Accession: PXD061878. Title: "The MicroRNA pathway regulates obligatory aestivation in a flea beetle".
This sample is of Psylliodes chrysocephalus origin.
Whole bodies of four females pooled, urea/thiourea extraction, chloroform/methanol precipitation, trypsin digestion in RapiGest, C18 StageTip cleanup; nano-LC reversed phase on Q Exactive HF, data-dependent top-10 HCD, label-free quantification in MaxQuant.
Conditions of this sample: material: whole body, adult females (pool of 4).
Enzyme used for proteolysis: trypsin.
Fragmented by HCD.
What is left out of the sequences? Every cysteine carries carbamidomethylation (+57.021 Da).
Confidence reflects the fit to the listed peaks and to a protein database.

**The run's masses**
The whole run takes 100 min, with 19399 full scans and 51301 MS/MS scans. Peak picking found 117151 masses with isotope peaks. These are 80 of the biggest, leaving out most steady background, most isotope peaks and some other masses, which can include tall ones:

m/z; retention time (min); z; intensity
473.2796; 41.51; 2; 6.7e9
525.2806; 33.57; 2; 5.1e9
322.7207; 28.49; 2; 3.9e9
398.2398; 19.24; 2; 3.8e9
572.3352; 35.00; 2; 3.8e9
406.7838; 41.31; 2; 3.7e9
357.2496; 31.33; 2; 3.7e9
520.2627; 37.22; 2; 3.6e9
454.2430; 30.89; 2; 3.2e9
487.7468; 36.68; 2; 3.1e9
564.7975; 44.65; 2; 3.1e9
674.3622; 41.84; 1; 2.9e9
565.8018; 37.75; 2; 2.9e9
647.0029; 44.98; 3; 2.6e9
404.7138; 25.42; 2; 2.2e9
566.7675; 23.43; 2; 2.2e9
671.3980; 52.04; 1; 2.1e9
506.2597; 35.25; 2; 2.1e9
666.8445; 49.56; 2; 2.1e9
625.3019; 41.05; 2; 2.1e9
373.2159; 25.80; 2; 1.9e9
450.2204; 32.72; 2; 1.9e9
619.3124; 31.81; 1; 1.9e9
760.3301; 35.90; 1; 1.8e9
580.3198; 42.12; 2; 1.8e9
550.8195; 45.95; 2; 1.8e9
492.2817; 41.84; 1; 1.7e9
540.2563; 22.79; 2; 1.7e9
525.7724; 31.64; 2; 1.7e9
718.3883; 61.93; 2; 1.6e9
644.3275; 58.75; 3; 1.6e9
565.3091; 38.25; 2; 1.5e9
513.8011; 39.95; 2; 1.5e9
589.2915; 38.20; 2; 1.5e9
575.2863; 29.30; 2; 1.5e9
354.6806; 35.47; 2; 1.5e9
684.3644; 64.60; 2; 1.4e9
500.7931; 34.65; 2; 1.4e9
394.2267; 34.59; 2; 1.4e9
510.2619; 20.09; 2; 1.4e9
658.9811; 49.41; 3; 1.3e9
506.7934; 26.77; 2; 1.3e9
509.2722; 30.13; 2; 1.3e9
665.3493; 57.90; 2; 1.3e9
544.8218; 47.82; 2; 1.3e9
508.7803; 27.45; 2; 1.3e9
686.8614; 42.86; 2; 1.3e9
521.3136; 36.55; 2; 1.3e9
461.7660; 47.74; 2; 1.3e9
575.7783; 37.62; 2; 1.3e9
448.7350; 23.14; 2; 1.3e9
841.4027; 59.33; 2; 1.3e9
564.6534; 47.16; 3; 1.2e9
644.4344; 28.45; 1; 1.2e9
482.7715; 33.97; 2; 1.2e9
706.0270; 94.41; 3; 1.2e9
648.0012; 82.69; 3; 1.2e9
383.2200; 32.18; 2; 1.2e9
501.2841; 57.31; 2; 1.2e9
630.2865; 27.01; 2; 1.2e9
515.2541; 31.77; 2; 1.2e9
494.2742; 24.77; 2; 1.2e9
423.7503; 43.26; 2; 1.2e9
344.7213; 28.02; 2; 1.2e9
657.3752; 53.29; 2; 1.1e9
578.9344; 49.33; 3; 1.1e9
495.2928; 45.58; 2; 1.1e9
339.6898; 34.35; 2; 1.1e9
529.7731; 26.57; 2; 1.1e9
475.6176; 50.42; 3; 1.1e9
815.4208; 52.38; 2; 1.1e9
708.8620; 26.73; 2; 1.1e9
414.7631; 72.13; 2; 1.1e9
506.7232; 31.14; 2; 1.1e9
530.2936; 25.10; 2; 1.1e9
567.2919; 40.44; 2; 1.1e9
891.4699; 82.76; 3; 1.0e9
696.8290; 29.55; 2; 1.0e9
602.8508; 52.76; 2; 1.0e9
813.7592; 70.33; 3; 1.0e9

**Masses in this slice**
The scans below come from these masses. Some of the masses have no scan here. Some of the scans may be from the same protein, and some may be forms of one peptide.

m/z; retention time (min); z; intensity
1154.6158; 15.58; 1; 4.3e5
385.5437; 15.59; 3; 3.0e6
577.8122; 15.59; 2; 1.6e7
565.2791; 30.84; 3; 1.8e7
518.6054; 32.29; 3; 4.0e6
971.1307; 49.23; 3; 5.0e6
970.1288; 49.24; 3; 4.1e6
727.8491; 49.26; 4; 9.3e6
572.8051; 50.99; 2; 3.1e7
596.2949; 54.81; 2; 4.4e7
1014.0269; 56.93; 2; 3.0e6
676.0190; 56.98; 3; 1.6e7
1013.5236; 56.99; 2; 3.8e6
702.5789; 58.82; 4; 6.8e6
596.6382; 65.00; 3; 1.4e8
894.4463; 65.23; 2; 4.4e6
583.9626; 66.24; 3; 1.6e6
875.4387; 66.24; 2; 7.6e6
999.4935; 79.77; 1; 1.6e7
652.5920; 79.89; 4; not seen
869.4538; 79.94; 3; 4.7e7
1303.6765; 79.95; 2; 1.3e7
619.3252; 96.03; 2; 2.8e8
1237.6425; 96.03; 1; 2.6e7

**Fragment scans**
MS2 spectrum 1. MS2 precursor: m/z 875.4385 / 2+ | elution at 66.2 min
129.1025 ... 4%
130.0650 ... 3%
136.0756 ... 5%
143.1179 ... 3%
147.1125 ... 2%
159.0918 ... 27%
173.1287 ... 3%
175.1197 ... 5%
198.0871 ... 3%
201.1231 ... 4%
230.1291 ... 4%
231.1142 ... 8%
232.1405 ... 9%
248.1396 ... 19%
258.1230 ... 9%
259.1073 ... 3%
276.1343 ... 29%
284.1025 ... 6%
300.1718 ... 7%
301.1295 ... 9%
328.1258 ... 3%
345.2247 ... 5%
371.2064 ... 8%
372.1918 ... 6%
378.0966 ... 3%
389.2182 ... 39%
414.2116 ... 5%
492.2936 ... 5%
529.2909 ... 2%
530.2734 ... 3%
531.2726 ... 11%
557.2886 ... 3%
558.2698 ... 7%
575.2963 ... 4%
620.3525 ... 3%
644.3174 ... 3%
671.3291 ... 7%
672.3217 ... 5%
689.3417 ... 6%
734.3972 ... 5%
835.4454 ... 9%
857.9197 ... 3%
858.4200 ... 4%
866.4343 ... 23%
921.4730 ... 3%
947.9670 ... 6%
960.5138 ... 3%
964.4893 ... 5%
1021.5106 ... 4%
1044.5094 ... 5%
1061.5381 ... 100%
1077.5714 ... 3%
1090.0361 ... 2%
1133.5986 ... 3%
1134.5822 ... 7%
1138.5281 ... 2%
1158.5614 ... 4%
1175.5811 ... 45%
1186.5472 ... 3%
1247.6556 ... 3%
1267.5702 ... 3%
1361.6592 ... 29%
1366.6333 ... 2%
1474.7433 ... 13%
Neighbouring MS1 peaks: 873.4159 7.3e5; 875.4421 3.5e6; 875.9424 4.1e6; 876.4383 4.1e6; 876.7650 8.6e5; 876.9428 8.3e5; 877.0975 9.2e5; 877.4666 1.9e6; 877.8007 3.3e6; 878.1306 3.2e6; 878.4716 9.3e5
Plausible peptides:
- QFLWNPETNQFLGR, probability 0.99
Assignments: 175.1197 (y1) | 232.1405 (y2) | 345.2247 (y3) | 492.2936 (y4) | 620.3525 (y5) | 734.3972 (y6) | 835.4454 (y7) | 964.4893 (y8) | 1061.5381 (y9) | 531.2726 (y9^2+) | 1175.5811 (y10) | 1361.6592 (y11) | 1474.7433 (y12) | 276.1343 (b2) | 389.2182 (b3) | 575.2963 (b4) | 689.3417 (b5) | 1044.5094 (y9-17) | 1158.5614 (y10-17) | 258.1230 (b2-18) | 259.1073 (b2-17) | 371.2064 (b3-18) | 372.1918 (b3-17) | 557.2886 (b4-18) | 558.2698 (b4-17) | 671.3291 (b5-18) | 248.1396 (a2) | 866.4343 (precursor-18^2+) | 300.1718 (int(LW)) | 301.1295 (int(WN)) | 414.2116 (int(LWN)) | 159.0918 (imm. W)

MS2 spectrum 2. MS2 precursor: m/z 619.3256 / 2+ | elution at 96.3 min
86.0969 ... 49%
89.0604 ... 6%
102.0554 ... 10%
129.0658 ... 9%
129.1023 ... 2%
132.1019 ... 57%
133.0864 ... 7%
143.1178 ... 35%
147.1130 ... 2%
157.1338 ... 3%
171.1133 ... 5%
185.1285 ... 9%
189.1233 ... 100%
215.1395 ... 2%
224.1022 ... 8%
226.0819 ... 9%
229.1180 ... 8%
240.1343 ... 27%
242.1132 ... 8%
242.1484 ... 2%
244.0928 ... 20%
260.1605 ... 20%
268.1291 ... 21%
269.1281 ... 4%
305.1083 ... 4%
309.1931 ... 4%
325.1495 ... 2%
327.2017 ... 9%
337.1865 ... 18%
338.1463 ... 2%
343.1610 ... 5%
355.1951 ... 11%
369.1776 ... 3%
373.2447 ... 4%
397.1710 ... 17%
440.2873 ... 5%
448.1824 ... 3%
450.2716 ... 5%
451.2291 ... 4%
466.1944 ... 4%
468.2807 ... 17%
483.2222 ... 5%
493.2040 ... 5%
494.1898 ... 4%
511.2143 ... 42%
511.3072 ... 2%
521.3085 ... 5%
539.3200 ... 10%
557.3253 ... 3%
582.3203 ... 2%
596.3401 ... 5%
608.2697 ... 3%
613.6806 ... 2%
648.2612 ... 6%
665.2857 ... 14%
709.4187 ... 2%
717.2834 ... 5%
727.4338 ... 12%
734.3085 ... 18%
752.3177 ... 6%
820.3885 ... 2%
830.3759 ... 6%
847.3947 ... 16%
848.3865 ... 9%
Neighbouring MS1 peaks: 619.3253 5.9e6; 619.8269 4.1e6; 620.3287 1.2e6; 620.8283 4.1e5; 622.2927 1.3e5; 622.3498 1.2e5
Plausible peptides:
- [Gln->pyro-Glu]-QGVENPGSILAGL, probability 0.99
Assignments: 132.1019 (y1) | 189.1233 (y2) | 260.1605 (y3) | 373.2447 (y4) | 727.4338 (y8) | 268.1291 (b3) | 397.1710 (b4) | 511.2143 (b5) | 608.2697 (b6) | 665.2857 (b7) | 752.3177 (b8) | 171.1133 (y2-18) | 242.1484 (y3-18) | 709.4187 (y8-18) | 493.2040 (b5-18) | 494.1898 (b5-17) | 648.2612 (b7-17) | 734.3085 (b8-18) | 847.3947 (b9-18) | 240.1343 (a3) | 369.1776 (a4) | 483.2222 (a5) | 129.0658 (int(AG)) | 157.1338 (int(LA-28)) | 185.1285 (int(LA)) | 224.1022 (int(PGS-18)) | 226.0819 (int(EN-18)) | 229.1180 (int(VE)) | 242.1132 (int(PGS)) | 244.0928 (int(EN)) | 325.1495 (int(VEN-18)) | 343.1610 (int(VEN)) | 355.1951 (int(PGSI)) | 468.2807 (int(PGSIL)) | 539.3200 (int(PGSILA)) | 86.0969 (imm. L/I) | 102.0554 (imm. E)

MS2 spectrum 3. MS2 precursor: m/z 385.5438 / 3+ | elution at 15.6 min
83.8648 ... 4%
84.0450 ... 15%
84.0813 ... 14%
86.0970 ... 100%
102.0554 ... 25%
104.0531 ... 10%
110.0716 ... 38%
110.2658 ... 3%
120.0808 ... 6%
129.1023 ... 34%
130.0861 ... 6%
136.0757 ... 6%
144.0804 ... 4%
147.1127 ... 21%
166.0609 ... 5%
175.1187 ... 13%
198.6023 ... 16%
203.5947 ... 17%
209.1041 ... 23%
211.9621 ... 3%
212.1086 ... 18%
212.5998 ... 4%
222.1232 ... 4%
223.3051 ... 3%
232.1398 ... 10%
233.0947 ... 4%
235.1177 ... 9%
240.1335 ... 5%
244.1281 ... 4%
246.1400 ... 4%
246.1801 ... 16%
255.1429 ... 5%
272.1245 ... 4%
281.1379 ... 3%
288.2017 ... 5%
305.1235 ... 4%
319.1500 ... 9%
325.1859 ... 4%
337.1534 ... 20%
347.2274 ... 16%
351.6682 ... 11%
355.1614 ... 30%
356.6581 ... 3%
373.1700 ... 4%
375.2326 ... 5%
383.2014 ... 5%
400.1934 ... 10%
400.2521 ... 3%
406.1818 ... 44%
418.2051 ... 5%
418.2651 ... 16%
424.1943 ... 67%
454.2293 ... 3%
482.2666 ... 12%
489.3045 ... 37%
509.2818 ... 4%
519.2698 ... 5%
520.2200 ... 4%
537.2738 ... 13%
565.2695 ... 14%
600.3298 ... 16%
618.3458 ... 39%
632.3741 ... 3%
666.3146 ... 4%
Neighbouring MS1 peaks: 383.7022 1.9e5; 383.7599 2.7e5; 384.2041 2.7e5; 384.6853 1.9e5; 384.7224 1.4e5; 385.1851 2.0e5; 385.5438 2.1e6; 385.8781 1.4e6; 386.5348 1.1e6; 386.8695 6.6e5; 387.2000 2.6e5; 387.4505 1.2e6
Plausible peptides:
- HAQSLEAATVK, probability 0.99
Assignments: 147.1127 (y1) | 246.1801 (y2) | 347.2274 (y3) | 418.2651 (y4) | 489.3045 (y5) | 618.3458 (y6) | 509.2818 (y10^2+) | 209.1041 (b2) | 424.1943 (b4) | 212.5998 (b4^2+) | 537.2738 (b5) | 666.3146 (b6) | 129.1023 (y1-18) | 130.0861 (y1-17) | 400.2521 (y4-18) | 600.3298 (y6-18) | 319.1500 (b3-18) | 406.1818 (b4-18) | 203.5947 (b4-18^2+) | 519.2698 (b5-18) | 244.1281 (int(AAT)) | 272.1245 (int(EAA)) | 373.1700 (int(EAAT)) | 84.0450 (imm. E-18) | 84.0813 (imm. K-17) | 86.0970 (imm. L/I) | 102.0554 (imm. E) | 110.0716 (imm. H)

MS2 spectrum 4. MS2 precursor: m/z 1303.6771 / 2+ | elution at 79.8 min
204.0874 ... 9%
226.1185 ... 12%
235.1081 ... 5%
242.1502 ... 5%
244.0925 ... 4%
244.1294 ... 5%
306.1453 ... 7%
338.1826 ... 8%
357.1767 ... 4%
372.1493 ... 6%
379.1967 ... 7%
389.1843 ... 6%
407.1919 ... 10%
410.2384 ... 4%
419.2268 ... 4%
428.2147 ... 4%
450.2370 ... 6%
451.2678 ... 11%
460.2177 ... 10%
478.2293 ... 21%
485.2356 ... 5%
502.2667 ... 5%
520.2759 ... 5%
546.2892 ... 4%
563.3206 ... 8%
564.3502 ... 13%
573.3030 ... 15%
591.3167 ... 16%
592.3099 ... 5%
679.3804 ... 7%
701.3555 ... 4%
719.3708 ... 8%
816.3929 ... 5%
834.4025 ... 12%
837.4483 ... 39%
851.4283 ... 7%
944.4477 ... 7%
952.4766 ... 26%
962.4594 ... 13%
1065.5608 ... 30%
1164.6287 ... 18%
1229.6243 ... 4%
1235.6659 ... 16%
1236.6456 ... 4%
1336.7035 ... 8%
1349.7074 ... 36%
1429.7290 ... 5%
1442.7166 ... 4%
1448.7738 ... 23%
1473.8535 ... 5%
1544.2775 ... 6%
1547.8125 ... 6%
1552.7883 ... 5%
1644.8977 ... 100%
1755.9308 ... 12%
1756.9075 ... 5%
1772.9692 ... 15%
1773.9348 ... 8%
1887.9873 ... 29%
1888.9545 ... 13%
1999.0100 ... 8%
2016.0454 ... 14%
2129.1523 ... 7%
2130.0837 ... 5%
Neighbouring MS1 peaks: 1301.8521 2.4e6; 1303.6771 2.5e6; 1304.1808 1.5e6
Plausible peptides:
- ATAYALQDQPVVNAVIDGTDILYR, probability 0.99
Assignments: 338.1826 (y2) | 451.2678 (y3) | 564.3502 (y4) | 679.3804 (y5) | 837.4483 (y7) | 952.4766 (y8) | 1065.5608 (y9) | 1164.6287 (y10) | 1235.6659 (y11) | 1349.7074 (y12) | 1448.7738 (y13) | 1644.8977 (y15) | 1772.9692 (y16) | 1887.9873 (y17) | 2016.0454 (y18) | 244.1294 (b3) | 407.1919 (b4) | 478.2293 (b5) | 591.3167 (b6) | 719.3708 (b7) | 834.4025 (b8) | 962.4594 (b9) | 1755.9308 (y16-17) | 1999.0100 (y18-17) | 226.1185 (b3-18) | 389.1843 (b4-18) | 460.2177 (b5-18) | 573.3030 (b6-18) | 816.3929 (b8-18) | 944.4477 (b9-18) | 379.1967 (a4) | 450.2370 (a5) | 563.3206 (a6) | 235.1081 (int(AY)) | 242.1502 (int(LQ)) | 244.0925 (int(QD)) | 306.1453 (int(AYA)) | 357.1767 (int(LQD)) | 372.1493 (int(QDQ)) | 410.2384 (int(PVVN)) | 419.2268 (int(AYAL)) | 428.2147 (int(ALQD)) | 485.2356 (int(LQDQ))

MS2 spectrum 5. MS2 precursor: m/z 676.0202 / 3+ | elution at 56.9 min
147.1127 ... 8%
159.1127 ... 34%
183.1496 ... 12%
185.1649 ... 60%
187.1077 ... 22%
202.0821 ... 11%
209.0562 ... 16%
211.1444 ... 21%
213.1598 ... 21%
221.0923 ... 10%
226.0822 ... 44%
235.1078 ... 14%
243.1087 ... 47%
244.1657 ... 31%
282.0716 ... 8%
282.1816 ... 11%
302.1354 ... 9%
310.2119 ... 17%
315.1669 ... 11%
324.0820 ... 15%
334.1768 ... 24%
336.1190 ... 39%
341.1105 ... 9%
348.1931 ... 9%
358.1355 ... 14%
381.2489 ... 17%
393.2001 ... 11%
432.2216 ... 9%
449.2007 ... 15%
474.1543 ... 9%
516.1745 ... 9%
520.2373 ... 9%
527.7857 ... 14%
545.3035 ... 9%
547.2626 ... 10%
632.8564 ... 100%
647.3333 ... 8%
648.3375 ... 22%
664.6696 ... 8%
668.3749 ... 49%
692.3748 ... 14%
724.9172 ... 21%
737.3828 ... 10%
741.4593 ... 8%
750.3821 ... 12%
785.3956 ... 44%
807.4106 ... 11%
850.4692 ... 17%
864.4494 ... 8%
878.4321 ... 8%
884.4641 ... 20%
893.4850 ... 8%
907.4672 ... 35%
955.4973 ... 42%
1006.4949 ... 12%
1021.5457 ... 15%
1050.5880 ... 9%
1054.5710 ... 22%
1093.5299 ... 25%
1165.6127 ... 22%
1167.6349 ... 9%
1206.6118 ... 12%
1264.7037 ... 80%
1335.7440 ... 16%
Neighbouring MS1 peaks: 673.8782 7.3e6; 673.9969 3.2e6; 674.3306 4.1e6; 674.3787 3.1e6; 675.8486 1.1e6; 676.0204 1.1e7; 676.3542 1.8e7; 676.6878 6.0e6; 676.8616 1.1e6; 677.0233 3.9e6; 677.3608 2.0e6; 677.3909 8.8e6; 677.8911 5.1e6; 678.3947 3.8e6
Plausible peptides:
- NQDGYLAPLVAVHFEQPK, probability 0.99
Assignments: 147.1127 (y1) | 244.1657 (y2) | 648.3375 (y5) | 785.3956 (y6) | 393.2001 (y6^2+) | 884.4641 (y7) | 955.4973 (y8) | 1054.5710 (y9) | 527.7857 (y9^2+) | 1264.7037 (y11) | 632.8564 (y11^2+) | 1335.7440 (y12) | 668.3749 (y12^2+) | 724.9172 (y13^2+) | 243.1087 (b2) | 358.1355 (b3) | 226.0822 (b2-17) | 341.1105 (b3-17) | 183.1496 (int(PL-28)) | 185.1649 (int(LV-28)) | 211.1444 (int(PL)) | 213.1598 (int(LV)) | 221.0923 (int(GY)) | 282.1816 (int(LAP)) | 310.2119 (int(PLV)) | 334.1768 (int(GYL)) | 336.1190 (int(DGY)) | 348.1931 (int(YLA)) | 381.2489 (int(APLV)) | 449.2007 (int(DGYL))

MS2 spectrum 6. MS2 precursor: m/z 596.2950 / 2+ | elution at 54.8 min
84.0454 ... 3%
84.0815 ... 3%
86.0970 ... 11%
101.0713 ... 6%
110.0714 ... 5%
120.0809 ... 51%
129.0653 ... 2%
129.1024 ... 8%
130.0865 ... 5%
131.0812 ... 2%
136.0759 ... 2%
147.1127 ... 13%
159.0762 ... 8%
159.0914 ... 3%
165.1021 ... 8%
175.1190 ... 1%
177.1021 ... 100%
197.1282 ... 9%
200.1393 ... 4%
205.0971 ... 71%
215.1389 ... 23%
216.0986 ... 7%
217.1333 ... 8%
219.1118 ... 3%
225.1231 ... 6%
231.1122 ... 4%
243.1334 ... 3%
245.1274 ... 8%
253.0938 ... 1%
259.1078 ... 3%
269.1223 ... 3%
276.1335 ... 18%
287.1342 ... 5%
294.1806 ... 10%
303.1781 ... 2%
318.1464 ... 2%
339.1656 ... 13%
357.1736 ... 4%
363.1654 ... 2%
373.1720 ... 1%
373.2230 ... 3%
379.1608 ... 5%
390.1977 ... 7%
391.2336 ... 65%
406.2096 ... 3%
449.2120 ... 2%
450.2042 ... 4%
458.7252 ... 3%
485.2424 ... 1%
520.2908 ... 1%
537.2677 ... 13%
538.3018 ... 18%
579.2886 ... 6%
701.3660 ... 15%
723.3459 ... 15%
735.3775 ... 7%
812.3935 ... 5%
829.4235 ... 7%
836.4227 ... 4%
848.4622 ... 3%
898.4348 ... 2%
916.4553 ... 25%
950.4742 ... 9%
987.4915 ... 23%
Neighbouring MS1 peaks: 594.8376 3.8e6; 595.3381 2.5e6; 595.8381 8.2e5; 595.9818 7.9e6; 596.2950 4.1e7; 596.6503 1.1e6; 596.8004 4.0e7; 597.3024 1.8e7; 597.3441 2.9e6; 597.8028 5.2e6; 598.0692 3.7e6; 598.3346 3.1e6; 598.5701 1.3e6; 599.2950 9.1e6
Plausible peptides:
- GFASQYFPFK, probability 0.99
Assignments: 147.1127 (y1) | 294.1806 (y2) | 391.2336 (y3) | 538.3018 (y4) | 701.3660 (y5) | 829.4235 (y6) | 916.4553 (y7) | 987.4915 (y8) | 205.0971 (b2) | 276.1335 (b3) | 363.1654 (b4) | 129.1024 (y1-18) | 130.0865 (y1-17) | 373.2230 (y3-18) | 520.2908 (y4-18) | 812.3935 (y6-17) | 485.2424 (y8-18^2+) | 177.1021 (a2) | 131.0812 (int(AS-28)) | 159.0762 (int(AS)) | 216.0986 (int(SQ)) | 217.1333 (int(FP-28)) | 219.1118 (int(FA)) | 245.1274 (int(FP)) | 269.1223 (int(ASQ-18)) | 287.1342 (int(ASQ)) | 379.1608 (int(SQY)) | 84.0454 (imm. Q-17) | 84.0815 (imm. K-17) | 101.0713 (imm. Q) | 120.0809 (imm. F) | 136.0759 (imm. Y)
Probably mixed in: EINLWFNEK/2 at m/z 596.80, with 243.1334 (b2) | 357.1736 (b3) | 390.1977 (y3) | 537.2677 (y4) | 723.3459 (y5) | 950.4742 (y7)

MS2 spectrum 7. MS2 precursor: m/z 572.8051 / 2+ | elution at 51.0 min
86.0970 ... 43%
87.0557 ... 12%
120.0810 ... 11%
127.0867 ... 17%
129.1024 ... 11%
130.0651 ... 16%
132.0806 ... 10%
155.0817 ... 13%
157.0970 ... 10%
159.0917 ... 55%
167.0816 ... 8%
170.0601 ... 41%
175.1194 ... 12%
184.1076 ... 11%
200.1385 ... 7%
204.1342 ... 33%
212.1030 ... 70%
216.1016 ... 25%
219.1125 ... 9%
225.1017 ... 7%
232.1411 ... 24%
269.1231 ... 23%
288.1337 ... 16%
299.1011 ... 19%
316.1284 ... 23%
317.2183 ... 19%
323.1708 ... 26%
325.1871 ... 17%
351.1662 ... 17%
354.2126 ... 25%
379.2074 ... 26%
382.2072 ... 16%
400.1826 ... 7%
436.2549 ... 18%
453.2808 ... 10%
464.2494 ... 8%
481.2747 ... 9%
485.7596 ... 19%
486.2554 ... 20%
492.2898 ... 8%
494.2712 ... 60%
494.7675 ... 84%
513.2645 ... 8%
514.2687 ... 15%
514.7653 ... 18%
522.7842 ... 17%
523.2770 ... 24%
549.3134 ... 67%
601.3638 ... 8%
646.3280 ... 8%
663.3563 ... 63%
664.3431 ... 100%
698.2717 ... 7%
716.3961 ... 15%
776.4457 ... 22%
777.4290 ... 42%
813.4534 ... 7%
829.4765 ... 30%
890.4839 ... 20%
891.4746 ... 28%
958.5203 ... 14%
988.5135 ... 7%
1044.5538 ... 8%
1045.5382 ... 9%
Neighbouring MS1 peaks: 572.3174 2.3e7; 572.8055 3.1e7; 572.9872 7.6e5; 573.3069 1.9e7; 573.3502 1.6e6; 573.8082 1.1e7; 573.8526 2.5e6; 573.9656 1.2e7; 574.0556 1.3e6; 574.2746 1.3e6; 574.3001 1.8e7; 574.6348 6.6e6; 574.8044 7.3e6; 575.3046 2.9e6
Plausible peptides:
- WELDNGLIGK, probability 0.99
Assignments: 204.1342 (y2) | 317.2183 (y3) | 601.3638 (y6) | 716.3961 (y7) | 829.4765 (y8) | 958.5203 (y9) | 316.1284 (b2) | 129.1024 (y1-18) | 698.2717 (b6-17) | 288.1337 (a2) | 86.0970 (imm. L/I) | 87.0557 (imm. N) | 159.0917 (imm. W)

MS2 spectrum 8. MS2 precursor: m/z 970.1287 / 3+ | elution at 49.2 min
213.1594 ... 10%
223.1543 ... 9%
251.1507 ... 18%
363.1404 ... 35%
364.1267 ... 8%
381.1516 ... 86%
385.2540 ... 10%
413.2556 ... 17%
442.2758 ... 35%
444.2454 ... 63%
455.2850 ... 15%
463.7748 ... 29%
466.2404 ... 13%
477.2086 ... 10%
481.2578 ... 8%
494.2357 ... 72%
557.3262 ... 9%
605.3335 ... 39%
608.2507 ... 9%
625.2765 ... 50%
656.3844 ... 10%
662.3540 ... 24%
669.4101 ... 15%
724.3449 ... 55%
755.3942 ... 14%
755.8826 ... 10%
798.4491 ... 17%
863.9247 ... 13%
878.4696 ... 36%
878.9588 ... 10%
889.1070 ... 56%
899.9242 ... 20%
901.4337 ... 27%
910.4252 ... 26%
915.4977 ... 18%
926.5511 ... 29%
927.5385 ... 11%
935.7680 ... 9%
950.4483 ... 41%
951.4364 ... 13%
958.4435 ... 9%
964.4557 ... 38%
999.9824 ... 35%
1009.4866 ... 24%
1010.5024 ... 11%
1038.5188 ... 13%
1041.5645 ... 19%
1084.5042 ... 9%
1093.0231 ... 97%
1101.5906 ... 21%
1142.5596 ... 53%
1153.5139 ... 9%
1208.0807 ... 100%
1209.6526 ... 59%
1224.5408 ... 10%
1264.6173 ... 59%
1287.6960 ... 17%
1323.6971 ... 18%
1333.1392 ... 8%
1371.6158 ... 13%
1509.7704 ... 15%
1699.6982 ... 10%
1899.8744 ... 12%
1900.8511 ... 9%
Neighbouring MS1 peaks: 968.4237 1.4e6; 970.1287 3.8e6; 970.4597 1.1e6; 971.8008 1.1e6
Plausible peptides:
- NEHLMVWVTCEGENPADKENIGPLR, probability 0.99
Assignments: 385.2540 (y3) | 442.2758 (y4) | 669.4101 (y6) | 798.4491 (y7) | 926.5511 (y8) | 463.7748 (y8^2+) | 1041.5645 (y9) | 1209.6526 (y11) | 605.3335 (y11^2+) | 1323.6971 (y12) | 662.3540 (y12^2+) | 1509.7704 (y14) | 755.3942 (y14^2+) | 899.9242 (y16^2+) | 1899.8744 (y17) | 950.4483 (y17^2+) | 999.9824 (y18^2+) | 1093.0231 (y19^2+) | 1142.5596 (y20^2+) | 1208.0807 (y21^2+) | 1264.6173 (y22^2+) | 1333.1392 (y23^2+) | 381.1516 (b3) | 494.2357 (b4) | 625.2765 (b5) | 724.3449 (b6) | 910.4252 (b7) | 1009.4866 (b8) | 1699.6982 (b14) | 1084.5042 (y19-17^2+) | 363.1404 (b3-18) | 364.1267 (b3-17) | 477.2086 (b4-17) | 608.2507 (b5-17) | 466.2404 (a4) | 964.4557 (precursor-17^3+) | 223.1543 (int(HL-28)) | 251.1507 (int(HL)) | 481.2578 (int(HLMV))

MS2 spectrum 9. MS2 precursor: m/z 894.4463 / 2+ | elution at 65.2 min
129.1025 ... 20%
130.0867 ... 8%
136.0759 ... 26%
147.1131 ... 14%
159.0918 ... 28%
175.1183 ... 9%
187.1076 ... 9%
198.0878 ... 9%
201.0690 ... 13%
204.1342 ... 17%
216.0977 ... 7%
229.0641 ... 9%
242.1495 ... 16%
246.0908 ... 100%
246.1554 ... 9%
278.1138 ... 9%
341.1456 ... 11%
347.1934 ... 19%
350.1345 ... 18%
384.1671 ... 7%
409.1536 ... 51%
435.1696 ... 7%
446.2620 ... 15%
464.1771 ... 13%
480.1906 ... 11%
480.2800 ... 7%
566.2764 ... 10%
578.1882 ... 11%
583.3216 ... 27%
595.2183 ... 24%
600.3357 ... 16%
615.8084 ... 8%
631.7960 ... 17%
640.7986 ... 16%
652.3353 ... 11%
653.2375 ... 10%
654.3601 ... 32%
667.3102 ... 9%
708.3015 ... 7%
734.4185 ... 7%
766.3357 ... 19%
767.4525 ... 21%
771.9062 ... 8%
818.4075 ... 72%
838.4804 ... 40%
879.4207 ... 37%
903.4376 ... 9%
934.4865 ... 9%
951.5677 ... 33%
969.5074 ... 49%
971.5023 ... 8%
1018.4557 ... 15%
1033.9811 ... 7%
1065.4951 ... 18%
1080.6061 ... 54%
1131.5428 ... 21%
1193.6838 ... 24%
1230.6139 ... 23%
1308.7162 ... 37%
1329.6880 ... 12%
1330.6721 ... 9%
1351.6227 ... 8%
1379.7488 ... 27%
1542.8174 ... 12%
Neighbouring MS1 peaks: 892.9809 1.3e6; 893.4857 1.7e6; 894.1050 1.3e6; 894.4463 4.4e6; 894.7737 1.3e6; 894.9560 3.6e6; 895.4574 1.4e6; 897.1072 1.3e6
Plausible peptides:
- MNYADIELAIAHVAEK, probability 0.90
Assignments: 147.1131 (y1) | 347.1934 (y3) | 446.2620 (y4) | 583.3216 (y5) | 654.3601 (y6) | 838.4804 (y8) | 951.5677 (y9) | 1080.6061 (y10) | 1193.6838 (y11) | 1308.7162 (y12) | 1379.7488 (y13) | 1542.8174 (y14) | 771.9062 (y14^2+) | 246.0908 (b2) | 409.1536 (b3) | 480.1906 (b4) | 595.2183 (b5) | 708.3015 (b6) | 129.1025 (y1-18) | 130.0867 (y1-17) | 229.0641 (b2-17) | 578.1882 (b5-17) | 278.1138 (int(NY)) | 350.1345 (int(YAD)) | 464.1771 (int(NYAD)) | 136.0759 (imm. Y)

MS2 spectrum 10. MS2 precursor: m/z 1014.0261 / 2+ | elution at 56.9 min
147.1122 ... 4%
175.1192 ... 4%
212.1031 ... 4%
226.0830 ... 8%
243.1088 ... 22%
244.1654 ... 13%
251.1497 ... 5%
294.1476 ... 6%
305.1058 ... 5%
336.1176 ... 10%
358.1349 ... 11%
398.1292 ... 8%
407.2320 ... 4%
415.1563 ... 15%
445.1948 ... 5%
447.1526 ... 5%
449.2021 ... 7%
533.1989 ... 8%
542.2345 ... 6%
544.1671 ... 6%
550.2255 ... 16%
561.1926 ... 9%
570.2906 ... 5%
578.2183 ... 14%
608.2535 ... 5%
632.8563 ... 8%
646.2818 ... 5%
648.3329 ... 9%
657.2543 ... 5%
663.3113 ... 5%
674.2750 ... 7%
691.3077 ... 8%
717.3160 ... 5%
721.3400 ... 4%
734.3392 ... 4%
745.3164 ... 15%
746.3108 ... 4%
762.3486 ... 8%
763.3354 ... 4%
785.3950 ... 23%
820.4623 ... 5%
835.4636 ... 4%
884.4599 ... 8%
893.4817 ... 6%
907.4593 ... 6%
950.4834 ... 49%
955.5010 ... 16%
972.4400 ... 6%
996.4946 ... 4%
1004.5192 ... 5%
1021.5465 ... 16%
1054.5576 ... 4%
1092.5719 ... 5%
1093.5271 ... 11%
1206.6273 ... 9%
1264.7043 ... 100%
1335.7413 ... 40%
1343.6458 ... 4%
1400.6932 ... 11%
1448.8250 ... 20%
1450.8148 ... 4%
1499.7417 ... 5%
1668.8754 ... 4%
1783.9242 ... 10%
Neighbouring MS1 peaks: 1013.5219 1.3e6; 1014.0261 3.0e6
Plausible peptides:
- NQDGYLAPLVAVHFEQPK via the M+1 peak, probability 0.99
Assignments: 147.1122 (y1) | 244.1654 (y2) | 648.3329 (y5) | 785.3950 (y6) | 884.4599 (y7) | 955.5010 (y8) | 1054.5576 (y9) | 1264.7043 (y11) | 632.8563 (y11^2+) | 1335.7413 (y12) | 1448.8250 (y13) | 1783.9242 (y16) | 243.1088 (b2) | 358.1349 (b3) | 415.1563 (b4) | 578.2183 (b5) | 691.3077 (b6) | 762.3486 (b7) | 226.0830 (b2-17) | 398.1292 (b4-17) | 561.1926 (b5-17) | 674.2750 (b6-17) | 745.3164 (b7-17) | 550.2255 (a5) | 663.3113 (a6) | 1004.5192 (precursor-18^2+) | 336.1176 (int(DGY)) | 449.2021 (int(DGYL)) | 542.2345 (int(HFEQ))

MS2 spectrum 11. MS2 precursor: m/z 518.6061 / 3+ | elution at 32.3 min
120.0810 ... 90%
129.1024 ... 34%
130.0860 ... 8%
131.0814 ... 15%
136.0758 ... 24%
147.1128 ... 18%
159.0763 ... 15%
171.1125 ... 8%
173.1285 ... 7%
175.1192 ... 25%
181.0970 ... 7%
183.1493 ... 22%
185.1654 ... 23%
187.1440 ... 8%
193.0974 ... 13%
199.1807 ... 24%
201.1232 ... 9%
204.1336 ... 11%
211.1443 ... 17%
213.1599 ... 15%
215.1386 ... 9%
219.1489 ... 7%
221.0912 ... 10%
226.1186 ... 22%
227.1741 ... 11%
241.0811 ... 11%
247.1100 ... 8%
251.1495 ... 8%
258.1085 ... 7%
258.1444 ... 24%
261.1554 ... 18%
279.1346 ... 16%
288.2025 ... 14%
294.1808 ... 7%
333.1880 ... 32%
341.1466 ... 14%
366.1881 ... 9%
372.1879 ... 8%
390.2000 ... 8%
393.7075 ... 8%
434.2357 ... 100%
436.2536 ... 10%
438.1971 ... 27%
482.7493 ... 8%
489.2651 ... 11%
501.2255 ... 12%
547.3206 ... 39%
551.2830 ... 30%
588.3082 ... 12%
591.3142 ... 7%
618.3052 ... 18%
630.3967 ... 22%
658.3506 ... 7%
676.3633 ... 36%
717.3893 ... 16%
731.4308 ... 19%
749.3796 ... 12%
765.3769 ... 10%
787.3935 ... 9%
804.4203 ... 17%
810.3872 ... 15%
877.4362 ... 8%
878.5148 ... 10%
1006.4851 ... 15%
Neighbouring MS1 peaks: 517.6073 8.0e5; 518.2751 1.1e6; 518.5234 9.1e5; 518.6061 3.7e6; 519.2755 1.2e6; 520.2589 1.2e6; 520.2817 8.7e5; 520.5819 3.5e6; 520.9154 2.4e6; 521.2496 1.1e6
Plausible peptides:
- LPPQDPTQEITGTR via the M+1 peak, probability 0.99
Assignments: 175.1192 (y1) | 333.1880 (y3) | 434.2357 (y4) | 547.3206 (y5) | 676.3633 (y6) | 804.4203 (y7) | 211.1443 (b2) | 436.2536 (b4) | 551.2830 (b5) | 749.3796 (b7) | 877.4362 (b8) | 1006.4851 (b9) | 658.3506 (y6-18) | 787.3935 (y7-17) | 393.7075 (y7-18^2+) | 183.1493 (a2) | 341.1466 (int(PQD)) | 438.1971 (int(PPQD))

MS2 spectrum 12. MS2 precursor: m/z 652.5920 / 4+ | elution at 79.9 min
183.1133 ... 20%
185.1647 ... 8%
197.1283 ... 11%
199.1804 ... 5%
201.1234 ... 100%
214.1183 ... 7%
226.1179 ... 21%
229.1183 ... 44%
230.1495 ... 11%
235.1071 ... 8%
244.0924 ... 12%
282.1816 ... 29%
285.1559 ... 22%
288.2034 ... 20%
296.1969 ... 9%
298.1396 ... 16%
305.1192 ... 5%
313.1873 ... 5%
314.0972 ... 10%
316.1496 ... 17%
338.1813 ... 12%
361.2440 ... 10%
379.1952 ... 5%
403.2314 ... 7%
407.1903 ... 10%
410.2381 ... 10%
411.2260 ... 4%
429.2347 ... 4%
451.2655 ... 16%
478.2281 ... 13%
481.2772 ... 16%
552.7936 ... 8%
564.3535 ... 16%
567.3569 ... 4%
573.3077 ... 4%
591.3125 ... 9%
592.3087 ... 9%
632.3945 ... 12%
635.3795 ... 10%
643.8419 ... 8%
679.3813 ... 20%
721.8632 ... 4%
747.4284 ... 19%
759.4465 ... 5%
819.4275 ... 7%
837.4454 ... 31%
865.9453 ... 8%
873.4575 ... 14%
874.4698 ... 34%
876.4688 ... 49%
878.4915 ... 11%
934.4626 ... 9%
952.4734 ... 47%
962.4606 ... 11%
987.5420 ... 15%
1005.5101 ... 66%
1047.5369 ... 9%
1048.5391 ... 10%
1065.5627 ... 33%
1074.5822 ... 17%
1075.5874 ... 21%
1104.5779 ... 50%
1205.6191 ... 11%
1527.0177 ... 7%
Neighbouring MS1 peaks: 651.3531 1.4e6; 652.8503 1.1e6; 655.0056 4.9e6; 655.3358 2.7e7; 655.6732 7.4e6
Plausible peptides:
- ATAYALQDQPVVNAVIDGTDILYR via the M+1 peak, probability 0.90
Assignments: 338.1813 (y2) | 451.2655 (y3) | 564.3535 (y4) | 679.3813 (y5) | 837.4454 (y7) | 952.4734 (y8) | 1065.5627 (y9) | 407.1903 (b4) | 478.2281 (b5) | 591.3125 (b6) | 962.4606 (b9) | 819.4275 (y7-18) | 934.4626 (y8-18) | 1047.5369 (y9-18) | 1048.5391 (y9-17) | 226.1179 (b3-18) | 573.3077 (b6-18) | 379.1952 (a4) | 285.1559 (int(VNA)) | 296.1969 (int(PVV)) | 313.1873 (int(ALQ)) | 410.2381 (int(PVVN)) | 481.2772 (int(PVVNA))

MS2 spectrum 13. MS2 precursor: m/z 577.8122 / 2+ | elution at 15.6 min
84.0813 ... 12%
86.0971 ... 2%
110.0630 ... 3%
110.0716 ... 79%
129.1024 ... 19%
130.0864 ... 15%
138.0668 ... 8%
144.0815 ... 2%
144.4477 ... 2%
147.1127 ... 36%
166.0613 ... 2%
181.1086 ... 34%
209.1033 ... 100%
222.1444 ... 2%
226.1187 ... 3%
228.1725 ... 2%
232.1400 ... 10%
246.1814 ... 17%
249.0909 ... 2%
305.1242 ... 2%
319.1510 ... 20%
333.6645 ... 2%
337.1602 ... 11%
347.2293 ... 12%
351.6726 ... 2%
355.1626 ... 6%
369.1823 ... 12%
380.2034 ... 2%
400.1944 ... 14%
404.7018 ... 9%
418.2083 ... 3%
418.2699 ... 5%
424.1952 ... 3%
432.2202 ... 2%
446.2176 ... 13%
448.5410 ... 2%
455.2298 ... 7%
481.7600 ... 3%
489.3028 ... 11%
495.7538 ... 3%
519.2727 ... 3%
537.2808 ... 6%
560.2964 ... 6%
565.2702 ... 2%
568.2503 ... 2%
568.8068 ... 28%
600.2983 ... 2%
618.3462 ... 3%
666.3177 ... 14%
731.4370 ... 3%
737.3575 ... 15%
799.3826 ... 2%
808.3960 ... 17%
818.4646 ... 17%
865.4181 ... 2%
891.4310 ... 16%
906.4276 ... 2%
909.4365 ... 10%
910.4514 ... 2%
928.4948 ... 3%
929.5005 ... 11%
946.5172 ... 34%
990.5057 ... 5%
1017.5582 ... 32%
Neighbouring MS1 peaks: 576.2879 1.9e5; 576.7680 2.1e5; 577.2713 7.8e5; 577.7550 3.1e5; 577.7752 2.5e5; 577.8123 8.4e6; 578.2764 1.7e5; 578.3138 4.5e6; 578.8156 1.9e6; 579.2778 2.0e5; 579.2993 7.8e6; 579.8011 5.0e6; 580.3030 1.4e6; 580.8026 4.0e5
The same neutral mass as scan 3, at another charge and at about the same time. The peaks in common include scan 3's b5, b6, y1, y2, y3, y4, y5 and y6.
Plausible peptides:
- HAQSLEAATVK, probability 0.99
Assignments: 147.1127 (y1) | 246.1814 (y2) | 347.2293 (y3) | 418.2699 (y4) | 489.3028 (y5) | 618.3462 (y6) | 731.4370 (y7) | 818.4646 (y8) | 946.5172 (y9) | 1017.5582 (y10) | 209.1033 (b2) | 337.1602 (b3) | 424.1952 (b4) | 537.2808 (b5) | 666.3177 (b6) | 333.6645 (b6^2+) | 737.3575 (b7) | 369.1823 (b7^2+) | 808.3960 (b8) | 404.7018 (b8^2+) | 909.4365 (b9) | 455.2298 (b9^2+) | 129.1024 (y1-18) | 130.0864 (y1-17) | 228.1725 (y2-18) | 929.5005 (y9-17) | 319.1510 (b3-18) | 519.2727 (b5-18) | 891.4310 (b9-18) | 446.2176 (b9-18^2+) | 990.5057 (b10-18) | 495.7538 (b10-18^2+) | 181.1086 (a2) | 568.8068 (precursor-18^2+) | 84.0813 (imm. K-17) | 86.0971 (imm. L/I) | 110.0716 (imm. H)

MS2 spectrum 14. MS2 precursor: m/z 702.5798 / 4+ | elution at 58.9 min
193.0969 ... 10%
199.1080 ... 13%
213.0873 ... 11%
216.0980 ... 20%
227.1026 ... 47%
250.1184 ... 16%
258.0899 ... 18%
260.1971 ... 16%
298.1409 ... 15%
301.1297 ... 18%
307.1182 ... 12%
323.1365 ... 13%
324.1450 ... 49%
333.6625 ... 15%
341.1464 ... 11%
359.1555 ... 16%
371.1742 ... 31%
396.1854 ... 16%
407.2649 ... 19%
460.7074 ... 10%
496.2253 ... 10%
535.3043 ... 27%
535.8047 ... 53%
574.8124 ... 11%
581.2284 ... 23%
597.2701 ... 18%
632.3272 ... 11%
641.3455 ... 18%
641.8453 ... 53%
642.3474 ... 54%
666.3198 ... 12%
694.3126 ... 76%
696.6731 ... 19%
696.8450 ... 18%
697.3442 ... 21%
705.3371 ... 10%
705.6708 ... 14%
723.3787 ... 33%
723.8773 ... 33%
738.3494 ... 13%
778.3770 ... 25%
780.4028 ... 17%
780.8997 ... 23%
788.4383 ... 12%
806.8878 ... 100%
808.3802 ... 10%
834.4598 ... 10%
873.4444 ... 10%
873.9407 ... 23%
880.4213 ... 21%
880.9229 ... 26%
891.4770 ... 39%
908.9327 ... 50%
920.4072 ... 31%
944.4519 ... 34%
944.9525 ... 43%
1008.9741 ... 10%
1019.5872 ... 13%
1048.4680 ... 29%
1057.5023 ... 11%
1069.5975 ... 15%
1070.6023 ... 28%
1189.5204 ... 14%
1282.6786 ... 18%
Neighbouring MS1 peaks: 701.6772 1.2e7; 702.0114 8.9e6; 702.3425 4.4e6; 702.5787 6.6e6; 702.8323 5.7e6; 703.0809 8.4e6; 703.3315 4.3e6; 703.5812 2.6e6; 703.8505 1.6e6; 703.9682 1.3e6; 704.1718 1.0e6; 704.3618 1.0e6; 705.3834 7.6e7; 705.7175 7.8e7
Plausible peptides:
- WHPCLPEAGFGYEDEKGGPCIFLK, probability 0.99
Assignments: 260.1971 (y2) | 407.2649 (y3) | 834.4598 (y7) | 891.4770 (y8) | 574.8124 (y10^2+) | 632.3272 (y11^2+) | 696.8450 (y12^2+) | 778.3770 (y13^2+) | 806.8878 (y14^2+) | 880.4213 (y15^2+) | 908.9327 (y16^2+) | 944.4519 (y17^2+) | 1008.9741 (y18^2+) | 1057.5023 (y19^2+) | 705.3371 (y19^3+) | 324.1450 (b2) | 581.2284 (b4) | 694.3126 (b5) | 396.1854 (b6^2+) | 920.4072 (b7) | 460.7074 (b7^2+) | 496.2253 (b8^2+) | 1048.4680 (b9) | 666.3198 (a5) | 199.1080 (int(PE-28)) | 227.1026 (int(PE)) | 258.0899 (int(PC)) | 298.1409 (int(PEA)) | 371.1742 (int(PCL)) | 597.2701 (int(PCLPE)) | 697.3442 (y12^2+ M+1) | 705.6708 (y19^3+ M+1) | 880.9229 (y15^2+ M+1) | 944.9525 (y17^2+ M+1)

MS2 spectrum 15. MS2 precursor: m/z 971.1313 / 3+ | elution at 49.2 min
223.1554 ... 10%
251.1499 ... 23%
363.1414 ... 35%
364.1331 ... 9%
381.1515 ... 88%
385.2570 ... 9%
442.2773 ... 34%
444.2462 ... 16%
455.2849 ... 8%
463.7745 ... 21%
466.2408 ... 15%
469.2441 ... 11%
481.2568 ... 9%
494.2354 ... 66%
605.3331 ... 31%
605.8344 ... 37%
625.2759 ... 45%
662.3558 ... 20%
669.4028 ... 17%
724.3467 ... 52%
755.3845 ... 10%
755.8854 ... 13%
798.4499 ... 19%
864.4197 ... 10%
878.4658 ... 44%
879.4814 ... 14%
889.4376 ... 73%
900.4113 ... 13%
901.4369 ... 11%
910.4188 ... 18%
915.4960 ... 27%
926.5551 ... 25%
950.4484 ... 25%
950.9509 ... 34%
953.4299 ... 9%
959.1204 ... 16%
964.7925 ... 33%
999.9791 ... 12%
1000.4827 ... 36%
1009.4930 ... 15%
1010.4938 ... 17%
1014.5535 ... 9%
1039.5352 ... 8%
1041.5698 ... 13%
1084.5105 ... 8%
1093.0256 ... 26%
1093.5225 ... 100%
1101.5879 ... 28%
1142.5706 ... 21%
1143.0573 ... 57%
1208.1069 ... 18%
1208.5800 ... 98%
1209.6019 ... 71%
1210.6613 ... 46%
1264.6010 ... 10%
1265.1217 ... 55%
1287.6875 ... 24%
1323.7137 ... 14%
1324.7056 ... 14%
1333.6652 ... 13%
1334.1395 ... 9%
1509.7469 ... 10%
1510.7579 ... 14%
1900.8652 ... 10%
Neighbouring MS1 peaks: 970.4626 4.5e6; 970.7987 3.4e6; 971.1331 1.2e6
Plausible peptides:
- NEHLMVWVTCEGENPADKENIGPLR via the M+3 peak, probability 0.50
- NEHLMVWVTCEGEN[Deamidated]PADKENIGPLR via the M+2 peak, probability 0.50
The extra dalton could be deamidation or an isotope peak.
Assignments for the leading candidate: 385.2570 (y3) | 442.2773 (y4) | 669.4028 (y6) | 798.4499 (y7) | 926.5551 (y8) | 463.7745 (y8^2+) | 1041.5698 (y9) | 605.3331 (y11^2+) | 1323.7137 (y12) | 662.3558 (y12^2+) | 1509.7469 (y14) | 755.3845 (y14^2+) | 950.4484 (y17^2+) | 999.9791 (y18^2+) | 1093.0256 (y19^2+) | 1142.5706 (y20^2+) | 1264.6010 (y22^2+) | 381.1515 (b3) | 494.2354 (b4) | 625.2759 (b5) | 724.3467 (b6) | 910.4188 (b7) | 1009.4930 (b8) | 1084.5105 (y19-17^2+) | 363.1414 (b3-18) | 1093.5225 (b9-17) | 466.2408 (a4) | 223.1554 (int(HL-28)) | 251.1499 (int(HL)) | 481.2568 (int(HLMV)) | 605.8344 (y11^2+ M+1) | 755.8854 (y14^2+ M+1) | 950.9509 (y17^2+ M+1) | 1000.4827 (y18^2+ M+1) | 1010.4938 (b8 M+1) | 1324.7056 (y12 M+1) | 1510.7579 (y14 M+1)

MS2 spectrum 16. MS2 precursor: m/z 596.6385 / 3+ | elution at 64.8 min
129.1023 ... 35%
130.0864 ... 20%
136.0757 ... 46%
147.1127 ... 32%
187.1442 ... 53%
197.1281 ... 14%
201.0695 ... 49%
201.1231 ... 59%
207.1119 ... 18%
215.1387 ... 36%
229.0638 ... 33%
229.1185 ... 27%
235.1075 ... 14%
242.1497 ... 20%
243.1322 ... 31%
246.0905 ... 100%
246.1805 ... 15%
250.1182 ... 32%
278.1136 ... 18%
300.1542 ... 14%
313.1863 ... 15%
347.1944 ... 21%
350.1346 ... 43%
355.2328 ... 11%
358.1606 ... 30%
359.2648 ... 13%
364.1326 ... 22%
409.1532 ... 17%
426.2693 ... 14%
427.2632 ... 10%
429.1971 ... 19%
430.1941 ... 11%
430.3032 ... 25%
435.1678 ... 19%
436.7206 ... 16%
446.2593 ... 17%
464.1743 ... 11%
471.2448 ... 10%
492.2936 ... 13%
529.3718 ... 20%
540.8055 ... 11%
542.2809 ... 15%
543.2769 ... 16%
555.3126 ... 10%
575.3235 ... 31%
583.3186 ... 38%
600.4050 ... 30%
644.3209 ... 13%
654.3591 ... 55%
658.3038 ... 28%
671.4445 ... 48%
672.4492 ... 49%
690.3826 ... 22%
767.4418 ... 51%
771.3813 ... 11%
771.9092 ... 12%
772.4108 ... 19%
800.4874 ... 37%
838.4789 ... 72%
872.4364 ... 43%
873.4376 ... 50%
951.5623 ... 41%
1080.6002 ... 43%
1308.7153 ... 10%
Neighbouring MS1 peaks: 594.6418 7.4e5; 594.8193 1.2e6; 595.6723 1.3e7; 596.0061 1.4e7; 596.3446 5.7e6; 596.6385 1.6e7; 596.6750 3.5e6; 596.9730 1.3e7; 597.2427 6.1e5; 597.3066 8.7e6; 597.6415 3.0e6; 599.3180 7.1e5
Same neutral mass as scan 9, in a different charge state and at about the same time. The peaks in common include scan 9's y4, y5, y6, y8, y9, y10, y12 and y14^2+.
Plausible peptides:
- MNYADIELAIAHVAEK, probability 0.99
Assignments: 147.1127 (y1) | 347.1944 (y3) | 446.2593 (y4) | 583.3186 (y5) | 654.3591 (y6) | 767.4418 (y7) | 838.4789 (y8) | 951.5623 (y9) | 1080.6002 (y10) | 540.8055 (y10^2+) | 1308.7153 (y12) | 690.3826 (y13^2+) | 771.9092 (y14^2+) | 246.0905 (b2) | 409.1532 (b3) | 129.1023 (y1-18) | 130.0864 (y1-17) | 229.0638 (b2-17) | 300.1542 (int(ADI)) | 350.1346 (int(YAD)) | 358.1606 (int(DIE)) | 429.1971 (int(ADIE)) | 464.1743 (int(NYAD)) | 471.2448 (int(DIEL)) | 136.0757 (imm. Y) | 772.4108 (y14^2+ M+1)

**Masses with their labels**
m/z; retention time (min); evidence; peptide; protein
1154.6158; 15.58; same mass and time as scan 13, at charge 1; HAQSLEAATVK; Dihydrolipoyllysine-residue succinyltransferase component of 2-oxoglutarate dehydrogenase complex, mitochondrial (A0A9P0DBL7)
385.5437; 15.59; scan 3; HAQSLEAATVK; Dihydrolipoyllysine-residue succinyltransferase component of 2-oxoglutarate dehydrogenase complex, mitochondrial (A0A9P0DBL7)
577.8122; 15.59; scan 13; HAQSLEAATVK; Dihydrolipoyllysine-residue succinyltransferase component of 2-oxoglutarate dehydrogenase complex, mitochondrial (A0A9P0DBL7)
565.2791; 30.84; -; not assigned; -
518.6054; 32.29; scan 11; LPPQDPTQEITGTR via the M+1 peak; Dihydrolipoyllysine-residue succinyltransferase component of 2-oxoglutarate dehydrogenase complex, mitochondrial (A0A9P0DBL7)
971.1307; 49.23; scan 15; NEHLMVWVTCEGENPADKENIGPLR via the M+3 peak (uncertain); Sodium/potassium-transporting ATPase subunit beta-2 (A0A9P0CGP9)
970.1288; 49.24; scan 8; NEHLMVWVTCEGENPADKENIGPLR; Sodium/potassium-transporting ATPase subunit beta-2 (A0A9P0CGP9)
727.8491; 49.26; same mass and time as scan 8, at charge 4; NEHLMVWVTCEGENPADKENIGPLR; Sodium/potassium-transporting ATPase subunit beta-2 (A0A9P0CGP9)
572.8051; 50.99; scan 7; WELDNGLIGK; Sodium/potassium-transporting ATPase subunit beta-2 (A0A9P0CGP9)
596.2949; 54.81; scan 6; GFASQYFPFK; Sodium/potassium-transporting ATPase subunit beta-2 (A0A9P0CGP9)
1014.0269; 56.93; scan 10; NQDGYLAPLVAVHFEQPK via the M+1 peak; Sodium/potassium-transporting ATPase subunit beta-2 (A0A9P0CGP9)
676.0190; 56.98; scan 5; NQDGYLAPLVAVHFEQPK; Sodium/potassium-transporting ATPase subunit beta-2 (A0A9P0CGP9)
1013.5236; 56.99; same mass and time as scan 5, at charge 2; NQDGYLAPLVAVHFEQPK; Sodium/potassium-transporting ATPase subunit beta-2 (A0A9P0CGP9)
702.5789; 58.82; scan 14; WHPCLPEAGFGYEDEKGGPCIFLK; Sodium/potassium-transporting ATPase subunit beta-2 (A0A9P0CGP9)
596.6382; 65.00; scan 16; MNYADIELAIAHVAEK; Dihydrolipoyllysine-residue succinyltransferase component of 2-oxoglutarate dehydrogenase complex, mitochondrial (A0A9P0DBL7)
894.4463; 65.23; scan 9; MNYADIELAIAHVAEK; Dihydrolipoyllysine-residue succinyltransferase component of 2-oxoglutarate dehydrogenase complex, mitochondrial (A0A9P0DBL7)
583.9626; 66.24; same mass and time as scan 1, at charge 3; QFLWNPETNQFLGR; Sodium/potassium-transporting ATPase subunit beta-2 (A0A9P0CGP9)
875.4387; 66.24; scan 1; QFLWNPETNQFLGR; Sodium/potassium-transporting ATPase subunit beta-2 (A0A9P0CGP9)
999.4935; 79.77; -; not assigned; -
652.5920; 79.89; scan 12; ATAYALQDQPVVNAVIDGTDILYR via the M+1 peak; Dihydrolipoyllysine-residue succinyltransferase component of 2-oxoglutarate dehydrogenase complex, mitochondrial (A0A9P0DBL7)
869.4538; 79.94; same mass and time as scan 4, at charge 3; ATAYALQDQPVVNAVIDGTDILYR; Dihydrolipoyllysine-residue succinyltransferase component of 2-oxoglutarate dehydrogenase complex, mitochondrial (A0A9P0DBL7)
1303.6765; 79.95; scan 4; ATAYALQDQPVVNAVIDGTDILYR; Dihydrolipoyllysine-residue succinyltransferase component of 2-oxoglutarate dehydrogenase complex, mitochondrial (A0A9P0DBL7)
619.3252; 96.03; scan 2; [Gln->pyro-Glu]-QGVENPGSILAGL; Dihydrolipoyllysine-residue succinyltransferase component of 2-oxoglutarate dehydrogenase complex, mitochondrial (A0A9P0DBL7)
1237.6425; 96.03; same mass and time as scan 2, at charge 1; [Gln->pyro-Glu]-QGVENPGSILAGL; Dihydrolipoyllysine-residue succinyltransferase component of 2-oxoglutarate dehydrogenase complex, mitochondrial (A0A9P0DBL7)

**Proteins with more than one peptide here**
- Scans 1, 5, 6, 7, 8, 10, 14 and 15: 6 peptides of Sodium/potassium-transporting ATPase subunit beta-2 (PSYICH_LOCUS624, A0A9P0CGP9). These scans cover residues 24-37, 78-87, 166-189, 227-251 and 257-284 of its 318 residues.
- Scans 2, 3, 4, 9, 11, 12, 13 and 16: 5 peptides of Dihydrolipoyllysine-residue succinyltransferase component of 2-oxoglutarate dehydrogenase complex, mitochondrial (PSYICH_LOCUS15619, A0A9P0DBL7). These scans cover residues 224-248, 315-338, 364-379 and 467-479 of its 479 residues.